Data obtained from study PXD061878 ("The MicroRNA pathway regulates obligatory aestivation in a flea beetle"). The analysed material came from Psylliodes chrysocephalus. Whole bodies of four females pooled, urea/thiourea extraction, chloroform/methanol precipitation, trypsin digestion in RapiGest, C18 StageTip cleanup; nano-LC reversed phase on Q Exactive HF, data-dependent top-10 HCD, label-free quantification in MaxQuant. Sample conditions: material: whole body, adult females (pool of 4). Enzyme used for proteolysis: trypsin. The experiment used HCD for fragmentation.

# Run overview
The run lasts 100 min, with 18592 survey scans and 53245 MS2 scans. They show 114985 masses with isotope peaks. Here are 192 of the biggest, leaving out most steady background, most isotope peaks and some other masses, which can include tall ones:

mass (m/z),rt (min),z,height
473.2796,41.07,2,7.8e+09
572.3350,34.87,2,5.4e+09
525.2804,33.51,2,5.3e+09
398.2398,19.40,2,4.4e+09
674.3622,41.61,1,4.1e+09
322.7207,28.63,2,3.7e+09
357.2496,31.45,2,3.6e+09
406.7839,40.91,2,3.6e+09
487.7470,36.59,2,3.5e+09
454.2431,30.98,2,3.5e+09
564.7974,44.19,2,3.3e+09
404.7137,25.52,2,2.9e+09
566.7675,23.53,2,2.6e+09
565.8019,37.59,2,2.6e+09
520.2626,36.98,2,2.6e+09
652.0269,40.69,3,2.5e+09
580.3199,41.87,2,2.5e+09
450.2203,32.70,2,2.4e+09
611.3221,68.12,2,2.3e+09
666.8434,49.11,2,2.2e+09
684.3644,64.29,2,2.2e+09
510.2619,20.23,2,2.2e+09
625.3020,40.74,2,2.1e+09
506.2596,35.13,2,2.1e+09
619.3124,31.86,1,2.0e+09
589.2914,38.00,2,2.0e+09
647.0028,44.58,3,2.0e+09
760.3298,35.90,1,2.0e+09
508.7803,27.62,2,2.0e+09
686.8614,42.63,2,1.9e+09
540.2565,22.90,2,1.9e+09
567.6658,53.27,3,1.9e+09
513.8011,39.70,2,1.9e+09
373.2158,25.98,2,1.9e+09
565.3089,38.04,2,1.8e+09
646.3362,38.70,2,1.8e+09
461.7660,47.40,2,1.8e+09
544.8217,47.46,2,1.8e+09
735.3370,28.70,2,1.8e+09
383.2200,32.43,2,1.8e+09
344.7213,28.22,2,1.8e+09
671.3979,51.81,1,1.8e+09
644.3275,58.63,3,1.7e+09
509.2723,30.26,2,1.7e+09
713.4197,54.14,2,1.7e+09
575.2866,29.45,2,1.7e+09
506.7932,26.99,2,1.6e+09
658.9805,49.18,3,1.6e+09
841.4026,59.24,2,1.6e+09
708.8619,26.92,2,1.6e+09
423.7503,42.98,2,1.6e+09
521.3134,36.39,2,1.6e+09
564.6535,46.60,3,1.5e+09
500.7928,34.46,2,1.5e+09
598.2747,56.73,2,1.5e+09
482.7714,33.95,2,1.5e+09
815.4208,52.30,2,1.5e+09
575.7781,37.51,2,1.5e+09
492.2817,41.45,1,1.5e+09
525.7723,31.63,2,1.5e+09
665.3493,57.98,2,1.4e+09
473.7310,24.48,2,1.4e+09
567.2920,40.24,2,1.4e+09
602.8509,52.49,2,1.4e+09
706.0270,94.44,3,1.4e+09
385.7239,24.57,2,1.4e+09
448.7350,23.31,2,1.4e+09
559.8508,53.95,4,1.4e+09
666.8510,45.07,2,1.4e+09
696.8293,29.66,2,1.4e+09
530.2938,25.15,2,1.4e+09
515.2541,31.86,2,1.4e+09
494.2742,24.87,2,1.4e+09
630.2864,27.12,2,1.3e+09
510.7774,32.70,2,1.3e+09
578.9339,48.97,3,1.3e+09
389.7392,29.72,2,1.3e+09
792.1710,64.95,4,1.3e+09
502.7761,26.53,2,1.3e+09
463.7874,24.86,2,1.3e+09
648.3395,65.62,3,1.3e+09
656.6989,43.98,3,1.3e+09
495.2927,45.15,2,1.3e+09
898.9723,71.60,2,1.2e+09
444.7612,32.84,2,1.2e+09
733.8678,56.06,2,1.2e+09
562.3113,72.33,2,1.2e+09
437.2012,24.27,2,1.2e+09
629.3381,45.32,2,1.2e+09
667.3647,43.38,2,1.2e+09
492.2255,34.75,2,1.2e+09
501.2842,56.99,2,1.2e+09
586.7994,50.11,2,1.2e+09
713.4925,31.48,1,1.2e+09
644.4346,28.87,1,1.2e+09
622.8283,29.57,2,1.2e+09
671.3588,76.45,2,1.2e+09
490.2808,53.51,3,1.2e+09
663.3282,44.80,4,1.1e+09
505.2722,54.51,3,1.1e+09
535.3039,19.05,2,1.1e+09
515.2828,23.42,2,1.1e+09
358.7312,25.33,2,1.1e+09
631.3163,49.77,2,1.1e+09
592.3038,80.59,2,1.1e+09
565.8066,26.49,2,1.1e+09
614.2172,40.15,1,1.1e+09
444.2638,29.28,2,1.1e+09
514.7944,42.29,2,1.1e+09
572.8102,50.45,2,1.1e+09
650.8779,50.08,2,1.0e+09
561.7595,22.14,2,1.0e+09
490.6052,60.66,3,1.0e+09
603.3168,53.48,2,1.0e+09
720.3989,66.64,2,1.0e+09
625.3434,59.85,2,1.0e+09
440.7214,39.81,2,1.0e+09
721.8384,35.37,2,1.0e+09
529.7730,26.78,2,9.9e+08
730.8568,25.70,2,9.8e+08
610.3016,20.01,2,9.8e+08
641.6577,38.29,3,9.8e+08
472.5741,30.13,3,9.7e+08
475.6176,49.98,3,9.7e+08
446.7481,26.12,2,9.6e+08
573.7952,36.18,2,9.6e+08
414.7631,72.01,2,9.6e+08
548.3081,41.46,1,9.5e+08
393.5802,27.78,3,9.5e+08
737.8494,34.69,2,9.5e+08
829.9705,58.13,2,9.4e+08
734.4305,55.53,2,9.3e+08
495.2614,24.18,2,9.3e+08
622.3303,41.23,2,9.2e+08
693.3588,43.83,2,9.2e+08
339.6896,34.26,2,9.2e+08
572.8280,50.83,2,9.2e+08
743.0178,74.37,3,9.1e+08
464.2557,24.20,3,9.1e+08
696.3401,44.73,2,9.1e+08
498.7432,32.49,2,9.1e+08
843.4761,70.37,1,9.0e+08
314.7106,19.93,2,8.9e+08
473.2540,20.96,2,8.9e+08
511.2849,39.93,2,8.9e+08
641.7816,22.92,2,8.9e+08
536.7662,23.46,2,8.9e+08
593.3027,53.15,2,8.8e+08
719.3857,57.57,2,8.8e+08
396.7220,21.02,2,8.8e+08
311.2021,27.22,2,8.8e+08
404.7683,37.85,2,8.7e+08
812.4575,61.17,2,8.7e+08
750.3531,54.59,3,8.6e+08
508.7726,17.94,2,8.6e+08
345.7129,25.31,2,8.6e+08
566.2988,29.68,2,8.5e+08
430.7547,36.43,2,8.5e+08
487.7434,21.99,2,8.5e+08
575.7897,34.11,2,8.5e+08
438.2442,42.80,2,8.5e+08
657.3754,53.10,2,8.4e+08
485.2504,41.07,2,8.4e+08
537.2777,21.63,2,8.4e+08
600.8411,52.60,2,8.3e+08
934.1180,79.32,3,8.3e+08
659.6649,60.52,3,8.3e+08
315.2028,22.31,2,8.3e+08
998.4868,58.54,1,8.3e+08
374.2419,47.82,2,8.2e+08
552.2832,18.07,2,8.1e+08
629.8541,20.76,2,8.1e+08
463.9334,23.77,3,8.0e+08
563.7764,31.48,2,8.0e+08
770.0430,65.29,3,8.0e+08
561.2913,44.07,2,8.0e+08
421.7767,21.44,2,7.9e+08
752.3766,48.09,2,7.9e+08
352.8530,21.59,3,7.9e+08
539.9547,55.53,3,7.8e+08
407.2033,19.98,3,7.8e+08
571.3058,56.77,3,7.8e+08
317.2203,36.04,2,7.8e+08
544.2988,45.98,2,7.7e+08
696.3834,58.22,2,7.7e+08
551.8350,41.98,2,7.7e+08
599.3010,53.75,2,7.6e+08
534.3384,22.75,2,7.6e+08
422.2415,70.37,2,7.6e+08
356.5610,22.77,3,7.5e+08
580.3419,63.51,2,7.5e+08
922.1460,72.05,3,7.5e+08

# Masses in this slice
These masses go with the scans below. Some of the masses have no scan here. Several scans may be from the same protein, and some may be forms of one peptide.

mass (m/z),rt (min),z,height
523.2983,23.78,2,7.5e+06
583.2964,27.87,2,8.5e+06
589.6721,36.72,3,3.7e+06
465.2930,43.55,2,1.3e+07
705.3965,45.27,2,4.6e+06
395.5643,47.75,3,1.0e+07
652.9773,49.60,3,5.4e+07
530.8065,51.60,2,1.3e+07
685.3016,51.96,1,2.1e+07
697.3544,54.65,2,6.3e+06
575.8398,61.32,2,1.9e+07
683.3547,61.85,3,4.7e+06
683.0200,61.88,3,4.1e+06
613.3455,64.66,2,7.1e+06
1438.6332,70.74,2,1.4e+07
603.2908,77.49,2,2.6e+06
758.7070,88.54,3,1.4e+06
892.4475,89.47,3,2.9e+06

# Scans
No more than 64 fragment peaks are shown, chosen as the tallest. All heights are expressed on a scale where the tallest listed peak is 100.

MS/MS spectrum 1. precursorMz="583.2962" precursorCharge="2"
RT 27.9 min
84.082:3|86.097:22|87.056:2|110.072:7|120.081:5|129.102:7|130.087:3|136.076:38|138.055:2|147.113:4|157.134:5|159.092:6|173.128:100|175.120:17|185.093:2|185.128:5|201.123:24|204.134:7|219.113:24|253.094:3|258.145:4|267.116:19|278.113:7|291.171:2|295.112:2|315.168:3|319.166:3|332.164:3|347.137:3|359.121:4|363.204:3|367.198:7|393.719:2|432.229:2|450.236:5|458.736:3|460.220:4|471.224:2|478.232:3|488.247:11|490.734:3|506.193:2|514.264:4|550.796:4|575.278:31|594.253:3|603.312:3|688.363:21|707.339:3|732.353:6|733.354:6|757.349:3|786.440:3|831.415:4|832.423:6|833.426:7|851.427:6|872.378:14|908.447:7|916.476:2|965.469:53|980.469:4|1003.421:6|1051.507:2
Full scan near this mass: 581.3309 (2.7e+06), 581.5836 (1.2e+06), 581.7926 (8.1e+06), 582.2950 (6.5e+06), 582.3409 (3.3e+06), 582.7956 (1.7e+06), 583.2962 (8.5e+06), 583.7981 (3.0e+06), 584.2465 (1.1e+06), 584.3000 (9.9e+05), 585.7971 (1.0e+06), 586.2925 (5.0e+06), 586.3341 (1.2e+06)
Peptide call: SIGGYISPTDR (near certain, 99%)
Identified fragments:
imm. L/I	86.097
imm. Y	136.076
a2	173.128
y1	175.120
int. SP	185.093
b2	201.123
b3	258.145
int. GGY	278.113
b4	315.168
a5	450.236
b5-H2O	460.220
y4-NH3	471.224
b5	478.232
y4	488.247
y5	575.278
y6	688.363
y7	851.427
y8	908.447
y9	965.469

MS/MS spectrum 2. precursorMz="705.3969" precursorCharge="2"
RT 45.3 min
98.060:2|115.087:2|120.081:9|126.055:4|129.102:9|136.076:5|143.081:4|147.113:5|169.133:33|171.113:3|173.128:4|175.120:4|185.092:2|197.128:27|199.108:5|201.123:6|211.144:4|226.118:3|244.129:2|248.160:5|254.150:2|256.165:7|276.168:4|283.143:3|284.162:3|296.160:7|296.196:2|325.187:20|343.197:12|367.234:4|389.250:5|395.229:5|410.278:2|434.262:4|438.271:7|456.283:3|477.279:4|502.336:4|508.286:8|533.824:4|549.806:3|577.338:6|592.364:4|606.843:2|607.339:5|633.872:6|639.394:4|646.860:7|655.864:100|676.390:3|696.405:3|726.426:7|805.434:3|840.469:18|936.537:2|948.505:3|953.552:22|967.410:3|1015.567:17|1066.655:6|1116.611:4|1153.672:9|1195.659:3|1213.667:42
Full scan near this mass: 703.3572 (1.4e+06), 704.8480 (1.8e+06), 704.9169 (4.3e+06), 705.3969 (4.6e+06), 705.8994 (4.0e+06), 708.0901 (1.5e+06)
Peptide call: VPPTPIELESVTK (near certain, 99%)
Identified fragments:
y1-H2O	129.102
y1	147.113
a2	169.133
int. PT-CO	171.113
int. VT-CO	173.128
b2	197.128
int. PT	199.108
int. VT	201.123
int. PI	211.144
y2	248.160
b3-H2O	276.168
int. PPT	296.160
a4	367.234
b4	395.229
y4	434.262
y9++	508.286
y10-H2O++	549.806
y11++	607.339
y12-H2O++	646.860
y12++	655.864
y6	676.390
y7	805.434
y9	1015.567
y10	1116.611
y11-H2O	1195.659
y11	1213.667
Probable second peptide in the scan: AALSILNSHLLTR (2+, m/z 704.92): b2 143.081, y1 175.120, b3 256.165, b4 343.197, y3 389.250, b5 456.283, y4 502.336, y5 639.394, y6 726.426, y7 840.469, y8 953.552, y10 1153.672

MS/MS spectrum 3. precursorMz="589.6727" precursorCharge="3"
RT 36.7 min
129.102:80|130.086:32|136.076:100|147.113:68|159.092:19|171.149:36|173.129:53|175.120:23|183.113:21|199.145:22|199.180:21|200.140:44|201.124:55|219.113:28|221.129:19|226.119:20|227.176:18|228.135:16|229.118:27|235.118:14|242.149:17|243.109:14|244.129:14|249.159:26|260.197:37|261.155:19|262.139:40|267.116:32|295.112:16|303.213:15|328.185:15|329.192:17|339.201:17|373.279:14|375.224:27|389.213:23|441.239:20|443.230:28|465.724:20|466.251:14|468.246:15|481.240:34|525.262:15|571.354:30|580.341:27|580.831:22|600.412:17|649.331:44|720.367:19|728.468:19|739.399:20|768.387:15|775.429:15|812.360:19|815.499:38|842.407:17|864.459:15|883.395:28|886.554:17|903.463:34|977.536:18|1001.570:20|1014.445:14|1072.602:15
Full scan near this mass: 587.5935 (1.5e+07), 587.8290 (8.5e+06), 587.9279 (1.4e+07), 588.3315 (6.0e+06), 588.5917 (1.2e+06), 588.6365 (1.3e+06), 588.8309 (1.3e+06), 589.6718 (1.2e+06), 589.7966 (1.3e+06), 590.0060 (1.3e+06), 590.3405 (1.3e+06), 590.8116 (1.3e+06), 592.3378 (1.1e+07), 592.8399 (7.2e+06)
Peptide call: LDKPLQADASQNLIIK (near certain, 99%)
Identified fragments:
y1-H2O	129.102
y1-NH3	130.086
y1	147.113
a2	201.124
b2	229.118
y2	260.197
b3-H2O	339.201
y3	373.279
b8++	441.239
b9-NH3++	468.246
y5	600.412
y6	728.468
y7	815.499
y9	1001.570
y10	1072.602

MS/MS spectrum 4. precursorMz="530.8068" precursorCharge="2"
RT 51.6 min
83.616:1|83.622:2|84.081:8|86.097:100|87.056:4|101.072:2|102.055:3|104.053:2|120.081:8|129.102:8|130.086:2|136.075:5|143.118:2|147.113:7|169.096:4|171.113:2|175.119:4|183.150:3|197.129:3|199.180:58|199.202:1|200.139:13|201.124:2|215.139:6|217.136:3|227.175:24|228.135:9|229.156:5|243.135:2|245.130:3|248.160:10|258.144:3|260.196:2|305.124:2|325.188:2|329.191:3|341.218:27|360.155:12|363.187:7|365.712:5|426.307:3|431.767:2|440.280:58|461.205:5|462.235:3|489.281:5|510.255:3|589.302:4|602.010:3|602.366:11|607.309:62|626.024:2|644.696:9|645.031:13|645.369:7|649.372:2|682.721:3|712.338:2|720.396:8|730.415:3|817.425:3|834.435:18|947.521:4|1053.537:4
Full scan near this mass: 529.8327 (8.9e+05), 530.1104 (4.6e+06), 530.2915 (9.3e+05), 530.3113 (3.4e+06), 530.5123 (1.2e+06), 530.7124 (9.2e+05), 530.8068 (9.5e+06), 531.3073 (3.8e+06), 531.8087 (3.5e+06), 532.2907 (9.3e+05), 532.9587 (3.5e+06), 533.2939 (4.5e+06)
Peptide call: LLNIPFDTK (near certain, 99%)
Identified fragments:
imm. K-NH3	84.081
imm. L/I	86.097
imm. N	87.056
imm. F	120.081
y1-H2O	129.102
y1-NH3	130.086
y1	147.113
a2	199.180
int. LN-CO	200.139
int. PF-CO	217.136
b2	227.175
int. LN	228.135
int. PF	245.130
y2	248.160
int. NIP	325.188
b3	341.218
int. PFD	360.155
y3	363.187
int. PFDT	461.205
y4	510.255
y5-H2O	589.302
y5	607.309
y6	720.396
y7	834.435
y8	947.521

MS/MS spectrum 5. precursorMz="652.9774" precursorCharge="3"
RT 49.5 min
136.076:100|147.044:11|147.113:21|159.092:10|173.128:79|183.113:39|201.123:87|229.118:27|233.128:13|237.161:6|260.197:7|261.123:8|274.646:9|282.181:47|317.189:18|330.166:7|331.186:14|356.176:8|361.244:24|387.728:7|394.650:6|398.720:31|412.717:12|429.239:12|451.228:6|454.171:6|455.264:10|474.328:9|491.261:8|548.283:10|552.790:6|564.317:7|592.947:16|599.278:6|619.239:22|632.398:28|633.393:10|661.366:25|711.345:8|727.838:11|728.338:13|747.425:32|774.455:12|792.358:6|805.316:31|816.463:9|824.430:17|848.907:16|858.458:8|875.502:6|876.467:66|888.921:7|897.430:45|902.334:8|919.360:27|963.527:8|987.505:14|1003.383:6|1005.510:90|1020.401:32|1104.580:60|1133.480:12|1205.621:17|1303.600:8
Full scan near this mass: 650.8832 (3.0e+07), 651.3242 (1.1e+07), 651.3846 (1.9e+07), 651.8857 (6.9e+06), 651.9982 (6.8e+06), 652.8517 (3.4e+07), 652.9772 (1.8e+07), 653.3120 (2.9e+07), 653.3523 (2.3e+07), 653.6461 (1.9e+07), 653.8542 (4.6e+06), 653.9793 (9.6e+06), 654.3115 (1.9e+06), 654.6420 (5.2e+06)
Peptide call: not identified
A peptide near this m/z would explain some peaks: VTVEEDGTITIK (2+, m/z 652.85): y1 147.113, b2 201.123, y2 260.197, y3 361.244, y4 474.328, y6 632.398, y7 747.425, y8 876.467, y9 1005.510, y10 1104.580, y11 1205.621

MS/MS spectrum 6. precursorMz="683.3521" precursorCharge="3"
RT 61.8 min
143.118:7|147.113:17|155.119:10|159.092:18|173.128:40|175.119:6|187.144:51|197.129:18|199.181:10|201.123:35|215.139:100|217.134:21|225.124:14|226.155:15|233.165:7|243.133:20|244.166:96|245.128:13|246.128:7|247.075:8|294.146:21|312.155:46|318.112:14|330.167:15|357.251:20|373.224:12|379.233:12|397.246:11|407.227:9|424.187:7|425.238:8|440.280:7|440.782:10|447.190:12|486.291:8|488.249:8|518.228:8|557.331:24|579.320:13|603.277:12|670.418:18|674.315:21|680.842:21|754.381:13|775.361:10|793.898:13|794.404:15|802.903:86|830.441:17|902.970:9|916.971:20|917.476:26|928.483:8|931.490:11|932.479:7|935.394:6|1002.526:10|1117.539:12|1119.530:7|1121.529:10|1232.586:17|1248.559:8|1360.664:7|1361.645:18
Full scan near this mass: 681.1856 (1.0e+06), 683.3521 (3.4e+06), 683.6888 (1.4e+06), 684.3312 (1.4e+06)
Peptide call: EISIPFKDDATC[Carbamidomethyl]LAELPK as its M+1 isotope (near certain, 99%)
Identified fragments:
y1	147.113
int. IS-CO	173.128
int. IS	201.123
a2	215.139
int. PF-CO	217.134
b2-H2O	225.124
y2-H2O	226.155
b2	243.133
y2	244.166
int. PF	245.128
b3-H2O	312.155
b3	330.167
y3	357.251
int. PFK	373.224
b4-H2O	425.238
y4	486.291
int. PFKD	488.249
y5	557.331
int. PFKDD	603.277
y6	670.418
int. PFKDDA	674.315
y12++	680.842
y13++	754.381
y14-H2O++	793.898
y14-NH3++	794.404
y14++	802.903
y7	830.441
y16++	902.970
y8	931.490
y9	1002.526
y10	1117.539
y11	1232.586
y12	1360.664

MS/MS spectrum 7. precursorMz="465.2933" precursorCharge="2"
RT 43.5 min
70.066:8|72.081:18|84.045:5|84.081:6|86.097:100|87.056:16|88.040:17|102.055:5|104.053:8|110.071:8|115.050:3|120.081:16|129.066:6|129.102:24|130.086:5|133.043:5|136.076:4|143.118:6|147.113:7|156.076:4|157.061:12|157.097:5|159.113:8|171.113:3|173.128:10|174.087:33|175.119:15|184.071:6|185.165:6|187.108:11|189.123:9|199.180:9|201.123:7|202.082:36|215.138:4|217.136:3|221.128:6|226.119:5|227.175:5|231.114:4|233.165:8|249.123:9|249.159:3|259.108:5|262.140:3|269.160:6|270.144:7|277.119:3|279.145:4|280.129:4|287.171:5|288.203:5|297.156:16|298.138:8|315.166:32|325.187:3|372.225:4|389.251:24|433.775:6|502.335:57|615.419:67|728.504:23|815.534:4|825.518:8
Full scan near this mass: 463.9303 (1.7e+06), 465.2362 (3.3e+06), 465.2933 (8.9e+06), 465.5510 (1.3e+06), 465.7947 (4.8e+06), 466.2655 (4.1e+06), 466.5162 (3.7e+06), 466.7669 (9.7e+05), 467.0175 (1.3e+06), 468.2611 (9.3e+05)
Peptide call: NSLLLTLR (near certain, 99%)
Identified fragments:
imm. L/I	86.097
a1	87.056
int. SL-CO	173.128
a2	174.087
y1	175.119
b2-H2O	184.071
int. LL-CO	199.180
int. SL	201.123
b2	202.082
int. LT	215.138
int. LL	227.175
a3	287.171
y2	288.203
b3-H2O	297.156
b3-NH3	298.138
b3	315.166
y3-NH3	372.225
y3	389.251
y4	502.335
y5	615.419
y6	728.504
y7	815.534

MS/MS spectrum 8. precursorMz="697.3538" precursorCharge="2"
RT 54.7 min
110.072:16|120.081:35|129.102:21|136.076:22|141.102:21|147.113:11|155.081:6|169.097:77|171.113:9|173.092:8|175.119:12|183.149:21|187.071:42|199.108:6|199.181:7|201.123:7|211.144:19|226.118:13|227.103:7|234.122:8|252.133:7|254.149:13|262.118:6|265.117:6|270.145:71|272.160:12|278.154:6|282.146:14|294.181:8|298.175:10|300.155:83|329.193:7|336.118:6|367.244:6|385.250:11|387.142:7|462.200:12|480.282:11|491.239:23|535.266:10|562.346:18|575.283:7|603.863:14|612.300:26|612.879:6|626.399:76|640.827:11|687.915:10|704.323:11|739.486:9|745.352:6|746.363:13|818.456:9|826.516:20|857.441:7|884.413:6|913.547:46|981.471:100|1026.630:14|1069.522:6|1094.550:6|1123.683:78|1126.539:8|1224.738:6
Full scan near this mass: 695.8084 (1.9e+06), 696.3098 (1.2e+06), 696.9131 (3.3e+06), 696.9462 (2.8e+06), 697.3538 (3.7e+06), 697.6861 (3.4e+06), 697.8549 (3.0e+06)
Peptide call: LGPGPDYSELFAK (very likely, 90%)
Identified fragments:
imm. F	120.081
y1-H2O	129.102
imm. Y	136.076
y1	147.113
b2	171.113
y2-NH3	201.123
y9++	535.266
y11++	612.300
y7	857.441
y9	1069.522
y10	1126.539

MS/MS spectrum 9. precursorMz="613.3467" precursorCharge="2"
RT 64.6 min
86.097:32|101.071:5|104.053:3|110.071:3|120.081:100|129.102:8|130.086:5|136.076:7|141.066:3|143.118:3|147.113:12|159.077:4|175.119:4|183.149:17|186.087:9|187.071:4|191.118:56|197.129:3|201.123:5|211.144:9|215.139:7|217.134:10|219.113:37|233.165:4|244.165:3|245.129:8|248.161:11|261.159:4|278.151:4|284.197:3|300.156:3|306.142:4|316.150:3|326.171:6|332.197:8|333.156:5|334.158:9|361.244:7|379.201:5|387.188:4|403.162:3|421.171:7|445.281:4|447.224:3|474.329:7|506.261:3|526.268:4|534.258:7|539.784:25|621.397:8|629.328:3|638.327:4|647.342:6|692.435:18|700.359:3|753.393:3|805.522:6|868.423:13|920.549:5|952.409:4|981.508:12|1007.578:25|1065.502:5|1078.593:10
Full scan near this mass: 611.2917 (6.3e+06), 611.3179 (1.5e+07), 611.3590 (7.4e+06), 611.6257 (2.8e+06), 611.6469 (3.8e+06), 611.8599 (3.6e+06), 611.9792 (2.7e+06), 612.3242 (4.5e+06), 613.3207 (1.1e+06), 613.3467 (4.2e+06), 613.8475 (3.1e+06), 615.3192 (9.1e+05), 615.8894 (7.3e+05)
Peptide call: FASDIAFLITK (near certain, 99%)
Identified fragments:
imm. L/I	86.097
imm. F	120.081
y1-H2O	129.102
y1-NH3	130.086
int. AS-H2O	141.066
y1	147.113
int. AS	159.077
a2	191.118
int. IT-H2O	197.129
int. IT	215.139
b2	219.113
int. FL-CO	233.165
y2	248.161
int. FL	261.159
a3	278.151
int. DIA	300.156
b3	306.142
int. SDI	316.150
int. IAF	332.197
y3	361.244
int. ASDI	387.188
b4-H2O	403.162
b4	421.171
int. IAFL	445.281
int. DIAF	447.224
y4	474.329
a5	506.261
b5	534.258
y5	621.397
y6	692.435
y7	805.522
y8	920.549
y9	1007.578

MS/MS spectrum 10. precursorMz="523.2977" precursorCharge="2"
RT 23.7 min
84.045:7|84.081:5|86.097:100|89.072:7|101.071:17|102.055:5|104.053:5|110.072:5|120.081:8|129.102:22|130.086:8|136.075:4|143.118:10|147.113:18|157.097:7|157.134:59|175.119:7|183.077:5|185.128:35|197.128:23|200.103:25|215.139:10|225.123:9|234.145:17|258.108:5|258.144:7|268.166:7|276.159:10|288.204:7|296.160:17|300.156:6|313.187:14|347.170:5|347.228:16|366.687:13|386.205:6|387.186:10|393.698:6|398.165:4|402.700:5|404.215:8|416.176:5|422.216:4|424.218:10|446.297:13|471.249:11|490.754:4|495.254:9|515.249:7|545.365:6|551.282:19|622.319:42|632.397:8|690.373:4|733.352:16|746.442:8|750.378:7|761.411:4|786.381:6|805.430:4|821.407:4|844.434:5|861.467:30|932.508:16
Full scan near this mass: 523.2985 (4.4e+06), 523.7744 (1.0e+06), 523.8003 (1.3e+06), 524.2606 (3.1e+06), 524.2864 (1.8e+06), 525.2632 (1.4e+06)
Peptide call: LADNSVVLSK (near certain, 99%)
Identified fragments:
imm. K-NH3	84.081
imm. L/I	86.097
y1-H2O	129.102
y1-NH3	130.086
y1	147.113
a2	157.134
b2	185.128
y2	234.145
b3	300.156
y3	347.228
int. DNSV	416.176
y4	446.297
y5	545.365
y6	632.397
y7	746.442
y8-NH3	844.434
y8	861.467
y9	932.508

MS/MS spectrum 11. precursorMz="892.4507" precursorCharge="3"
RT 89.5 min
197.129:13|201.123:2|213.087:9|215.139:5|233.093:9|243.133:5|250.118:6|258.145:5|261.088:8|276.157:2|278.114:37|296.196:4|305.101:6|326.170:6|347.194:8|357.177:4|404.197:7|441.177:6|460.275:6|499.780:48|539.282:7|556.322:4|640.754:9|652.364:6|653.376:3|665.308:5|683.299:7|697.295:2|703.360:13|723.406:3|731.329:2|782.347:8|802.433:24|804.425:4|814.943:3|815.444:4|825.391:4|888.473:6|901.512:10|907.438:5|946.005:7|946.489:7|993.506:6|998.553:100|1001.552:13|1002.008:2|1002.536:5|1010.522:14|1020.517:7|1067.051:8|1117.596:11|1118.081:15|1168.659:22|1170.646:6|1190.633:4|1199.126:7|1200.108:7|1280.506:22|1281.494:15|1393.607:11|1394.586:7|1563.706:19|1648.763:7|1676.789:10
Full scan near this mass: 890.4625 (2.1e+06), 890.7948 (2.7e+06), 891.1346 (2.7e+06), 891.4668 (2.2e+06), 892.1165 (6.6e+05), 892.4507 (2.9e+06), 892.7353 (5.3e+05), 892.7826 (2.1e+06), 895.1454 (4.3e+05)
Peptide call: no reliable match

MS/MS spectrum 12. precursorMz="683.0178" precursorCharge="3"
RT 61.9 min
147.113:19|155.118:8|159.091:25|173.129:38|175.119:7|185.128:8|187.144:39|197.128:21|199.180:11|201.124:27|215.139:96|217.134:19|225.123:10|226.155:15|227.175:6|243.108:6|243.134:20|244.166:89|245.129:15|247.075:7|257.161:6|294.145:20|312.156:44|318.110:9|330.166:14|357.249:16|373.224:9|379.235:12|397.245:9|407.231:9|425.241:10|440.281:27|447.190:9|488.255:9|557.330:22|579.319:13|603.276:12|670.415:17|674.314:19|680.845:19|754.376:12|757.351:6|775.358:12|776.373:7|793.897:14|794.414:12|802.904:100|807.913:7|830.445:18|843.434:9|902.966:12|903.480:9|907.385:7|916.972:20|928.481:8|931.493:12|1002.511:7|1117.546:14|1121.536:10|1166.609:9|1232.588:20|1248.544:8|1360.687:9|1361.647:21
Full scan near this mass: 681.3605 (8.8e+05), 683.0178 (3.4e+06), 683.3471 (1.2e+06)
Peptide call: EISIPFKDDATC[Carbamidomethyl]LAELPK (near certain, 99%)
Identified fragments:
y1	147.113
int. IS-CO	173.129
int. LA	185.128
int. IS	201.124
a2	215.139
int. PF-CO	217.134
b2-H2O	225.123
y2-H2O	226.155
b2	243.134
y2	244.166
int. PF	245.129
b3-H2O	312.156
b3	330.166
y3	357.249
int. PFK	373.224
b4-H2O	425.241
y5	557.330
int. PFKDD	603.276
y6	670.415
int. PFKDDA	674.314
y12++	680.845
y13++	754.376
y14-H2O++	793.897
y14++	802.904
y7	830.445
y16++	902.966
y8	931.493
y10	1117.546
y11	1232.588
y12	1360.687

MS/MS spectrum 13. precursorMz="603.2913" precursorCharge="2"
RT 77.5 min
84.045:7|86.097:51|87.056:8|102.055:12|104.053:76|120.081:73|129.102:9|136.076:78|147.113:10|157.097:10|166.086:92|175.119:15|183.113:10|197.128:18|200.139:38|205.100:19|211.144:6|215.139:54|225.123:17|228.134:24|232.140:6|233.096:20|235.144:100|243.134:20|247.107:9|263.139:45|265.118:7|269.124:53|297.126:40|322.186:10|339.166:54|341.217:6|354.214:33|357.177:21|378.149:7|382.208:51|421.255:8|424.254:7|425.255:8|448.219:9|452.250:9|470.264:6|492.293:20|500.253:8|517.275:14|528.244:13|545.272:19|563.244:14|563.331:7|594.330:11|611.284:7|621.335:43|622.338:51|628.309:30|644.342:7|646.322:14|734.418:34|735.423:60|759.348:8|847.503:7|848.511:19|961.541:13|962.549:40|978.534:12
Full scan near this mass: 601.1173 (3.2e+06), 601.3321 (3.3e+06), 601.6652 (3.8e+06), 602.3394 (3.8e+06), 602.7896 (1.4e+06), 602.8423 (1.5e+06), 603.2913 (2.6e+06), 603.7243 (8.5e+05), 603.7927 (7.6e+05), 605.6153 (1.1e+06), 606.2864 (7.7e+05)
Peptide call: no confident match

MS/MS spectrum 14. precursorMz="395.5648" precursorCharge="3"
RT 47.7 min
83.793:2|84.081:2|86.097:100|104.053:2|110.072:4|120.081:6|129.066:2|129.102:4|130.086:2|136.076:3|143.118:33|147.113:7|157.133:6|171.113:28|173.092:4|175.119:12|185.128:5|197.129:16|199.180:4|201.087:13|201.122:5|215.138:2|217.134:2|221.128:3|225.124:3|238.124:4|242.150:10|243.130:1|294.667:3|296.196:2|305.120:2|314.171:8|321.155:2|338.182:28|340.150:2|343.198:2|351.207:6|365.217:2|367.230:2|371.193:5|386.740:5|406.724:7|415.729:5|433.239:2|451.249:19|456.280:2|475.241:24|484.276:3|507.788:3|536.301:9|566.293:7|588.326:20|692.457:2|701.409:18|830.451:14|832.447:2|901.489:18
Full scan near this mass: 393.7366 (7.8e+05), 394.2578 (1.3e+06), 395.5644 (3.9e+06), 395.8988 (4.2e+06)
Peptide call: IGLAELIHYR (near certain, 99%)
Identified fragments:
imm. L/I	86.097
imm. H	110.072
imm. Y	136.076
a2	143.118
int. LA-CO	157.133
b2	171.113
int. AE-CO	173.092
y1	175.119
int. LA	185.128
int. AE	201.087
y3++	238.124
int. GLA	242.150
y4++	294.667
int. LAE	314.171
y2-NH3	321.155
y2	338.182
y5++	351.207
int. GLAE	371.193
y6-H2O++	406.724
y6++	415.729
y7++	451.249
a5	456.280
y3	475.241
b5	484.276
y8++	507.788
y9++	536.301
y4	588.326
y5	701.409
y6	830.451
y7	901.489

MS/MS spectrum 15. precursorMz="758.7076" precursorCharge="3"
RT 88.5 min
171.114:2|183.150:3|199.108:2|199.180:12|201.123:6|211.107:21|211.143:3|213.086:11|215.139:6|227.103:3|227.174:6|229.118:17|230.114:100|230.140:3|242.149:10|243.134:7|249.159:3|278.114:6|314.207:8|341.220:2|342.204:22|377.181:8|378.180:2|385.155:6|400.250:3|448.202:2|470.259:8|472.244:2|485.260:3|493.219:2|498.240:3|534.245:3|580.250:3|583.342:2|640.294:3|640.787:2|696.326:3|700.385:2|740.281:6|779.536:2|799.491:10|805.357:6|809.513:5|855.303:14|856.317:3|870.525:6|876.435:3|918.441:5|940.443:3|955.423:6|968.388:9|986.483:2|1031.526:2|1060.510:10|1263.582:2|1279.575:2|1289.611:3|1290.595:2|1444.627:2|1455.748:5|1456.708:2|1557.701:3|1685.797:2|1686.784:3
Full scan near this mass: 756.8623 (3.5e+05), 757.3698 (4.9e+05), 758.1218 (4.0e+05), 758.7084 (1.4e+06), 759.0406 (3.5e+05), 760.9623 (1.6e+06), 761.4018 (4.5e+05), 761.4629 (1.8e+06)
Peptide call: ELC[Carbamidomethyl]LIAFFPTLIDC[Carbamidomethyl]SASC[Carbamidomethyl]R as its M+1 isotope (very likely, 90%)
Identified fragments:
a2	215.139
b2	243.134
b3-H2O	385.155
y4	493.219
b4-H2O	498.240
y5	580.250
y11++	640.294
y6	740.281
y7	855.303
y8	968.388
y11	1279.575

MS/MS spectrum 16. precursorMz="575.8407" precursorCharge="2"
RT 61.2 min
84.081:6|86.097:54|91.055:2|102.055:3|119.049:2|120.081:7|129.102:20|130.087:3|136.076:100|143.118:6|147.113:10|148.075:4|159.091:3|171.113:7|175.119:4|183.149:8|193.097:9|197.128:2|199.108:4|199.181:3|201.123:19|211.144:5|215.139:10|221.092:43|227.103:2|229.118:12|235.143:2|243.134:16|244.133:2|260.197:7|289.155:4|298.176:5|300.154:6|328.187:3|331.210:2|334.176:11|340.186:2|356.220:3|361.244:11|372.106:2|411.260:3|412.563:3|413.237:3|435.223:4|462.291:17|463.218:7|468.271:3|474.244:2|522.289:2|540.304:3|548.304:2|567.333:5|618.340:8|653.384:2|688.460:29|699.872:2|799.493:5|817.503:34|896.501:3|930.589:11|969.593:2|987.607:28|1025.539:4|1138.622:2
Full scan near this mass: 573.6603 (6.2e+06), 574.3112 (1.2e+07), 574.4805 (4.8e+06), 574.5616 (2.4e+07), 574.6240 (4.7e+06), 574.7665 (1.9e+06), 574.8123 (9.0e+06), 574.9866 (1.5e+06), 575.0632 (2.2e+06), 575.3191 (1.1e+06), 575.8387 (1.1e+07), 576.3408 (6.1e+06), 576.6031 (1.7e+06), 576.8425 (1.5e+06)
Peptide call: YGLEILTTLK (near certain, 99%)
Identified fragments:
imm. K-NH3	84.081
imm. L/I	86.097
imm. E	102.055
y1-H2O	129.102
y1-NH3	130.087
imm. Y	136.076
int. GL-CO	143.118
y1	147.113
int. GL	171.113
a2	193.097
int. LT-H2O	197.128
int. LT	215.139
b2	221.092
int. LE	243.134
y2	260.197
int. GLE	300.154
b3	334.176
int. LEI	356.220
y3	361.244
int. GLEI	413.237
a4	435.223
y4	462.291
b4	463.218
y6	688.460
y7-H2O	799.493
y7	817.503
y8	930.589
y9-H2O	969.593
y9	987.607

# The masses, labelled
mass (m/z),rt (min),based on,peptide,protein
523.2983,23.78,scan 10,LADNSVVLSK,Dolichyl-diphosphooligosaccharide--protein glycosyltransferase subunit 2 (A0A9P0CQR2)
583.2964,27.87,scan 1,SIGGYISPTDR,Dolichyl-diphosphooligosaccharide--protein glycosyltransferase subunit 2 (A0A9P0CQR2)
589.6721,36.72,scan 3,LDKPLQADASQNLIIK,Dolichyl-diphosphooligosaccharide--protein glycosyltransferase subunit 2 (A0A9P0CQR2)
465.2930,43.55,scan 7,NSLLLTLR,"Glutamate receptor ionotropic, kainate 2 (A0A9P0G6A4)"
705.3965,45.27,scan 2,VPPTPIELESVTK,Dolichyl-diphosphooligosaccharide--protein glycosyltransferase subunit 2 (A0A9P0CQR2)
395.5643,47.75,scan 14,IGLAELIHYR,"Glutamate receptor ionotropic, kainate 2 (A0A9P0G6A4)"
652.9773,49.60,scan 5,unlabelled,-
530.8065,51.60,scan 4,LLNIPFDTK,Dolichyl-diphosphooligosaccharide--protein glycosyltransferase subunit 2 (A0A9P0CQR2)
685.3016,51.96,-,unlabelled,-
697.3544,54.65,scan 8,LGPGPDYSELFAK,"Glutamate receptor ionotropic, kainate 2 (A0A9P0G6A4)"
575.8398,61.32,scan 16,YGLEILTTLK,Dolichyl-diphosphooligosaccharide--protein glycosyltransferase subunit 2 (A0A9P0CQR2)
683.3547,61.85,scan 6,EISIPFKDDATC[Carbamidomethyl]LAELPK as its M+1 isotope,Uncharacterized protein (A0A9P0CJQ0)
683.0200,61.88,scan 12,EISIPFKDDATC[Carbamidomethyl]LAELPK,Uncharacterized protein (A0A9P0CJQ0)
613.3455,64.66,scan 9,FASDIAFLITK,Uncharacterized protein (A0A9P0CJQ0)
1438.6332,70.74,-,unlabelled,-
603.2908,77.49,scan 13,unlabelled,-
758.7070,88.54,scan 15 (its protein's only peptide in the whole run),ELC[Carbamidomethyl]LIAFFPTLIDC[Carbamidomethyl]SASC[Carbamidomethyl]R as its M+1 isotope,Thioredoxin domain-containing protein (A0A9P0D210) (rests on one peptide)
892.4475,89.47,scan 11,unlabelled,-

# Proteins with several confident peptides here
- Scans 1, 2, 3, 4, 10 and 16: 6 peptides of Dolichyl-diphosphooligosaccharide--protein glycosyltransferase subunit 2 (PSYICH_LOCUS5376, A0A9P0CQR2). These scans cover residues 24-34, 64-72, 132-141, 301-323 and 396-411 of its 612 residues.
- Scans 6, 9 and 12: 2 peptides of Uncharacterized protein (PSYICH_LOCUS961, A0A9P0CJQ0). These scans cover residues 478-488 and 536-553 of its 636 residues.
- Scans 7, 8 and 14: 3 peptides of Glutamate receptor ionotropic, kainate 2 (PSYICH_LOCUS4845, A0A9P0G6A4). These scans cover residues 190-202, 280-289 and 585-592 of its 857 residues.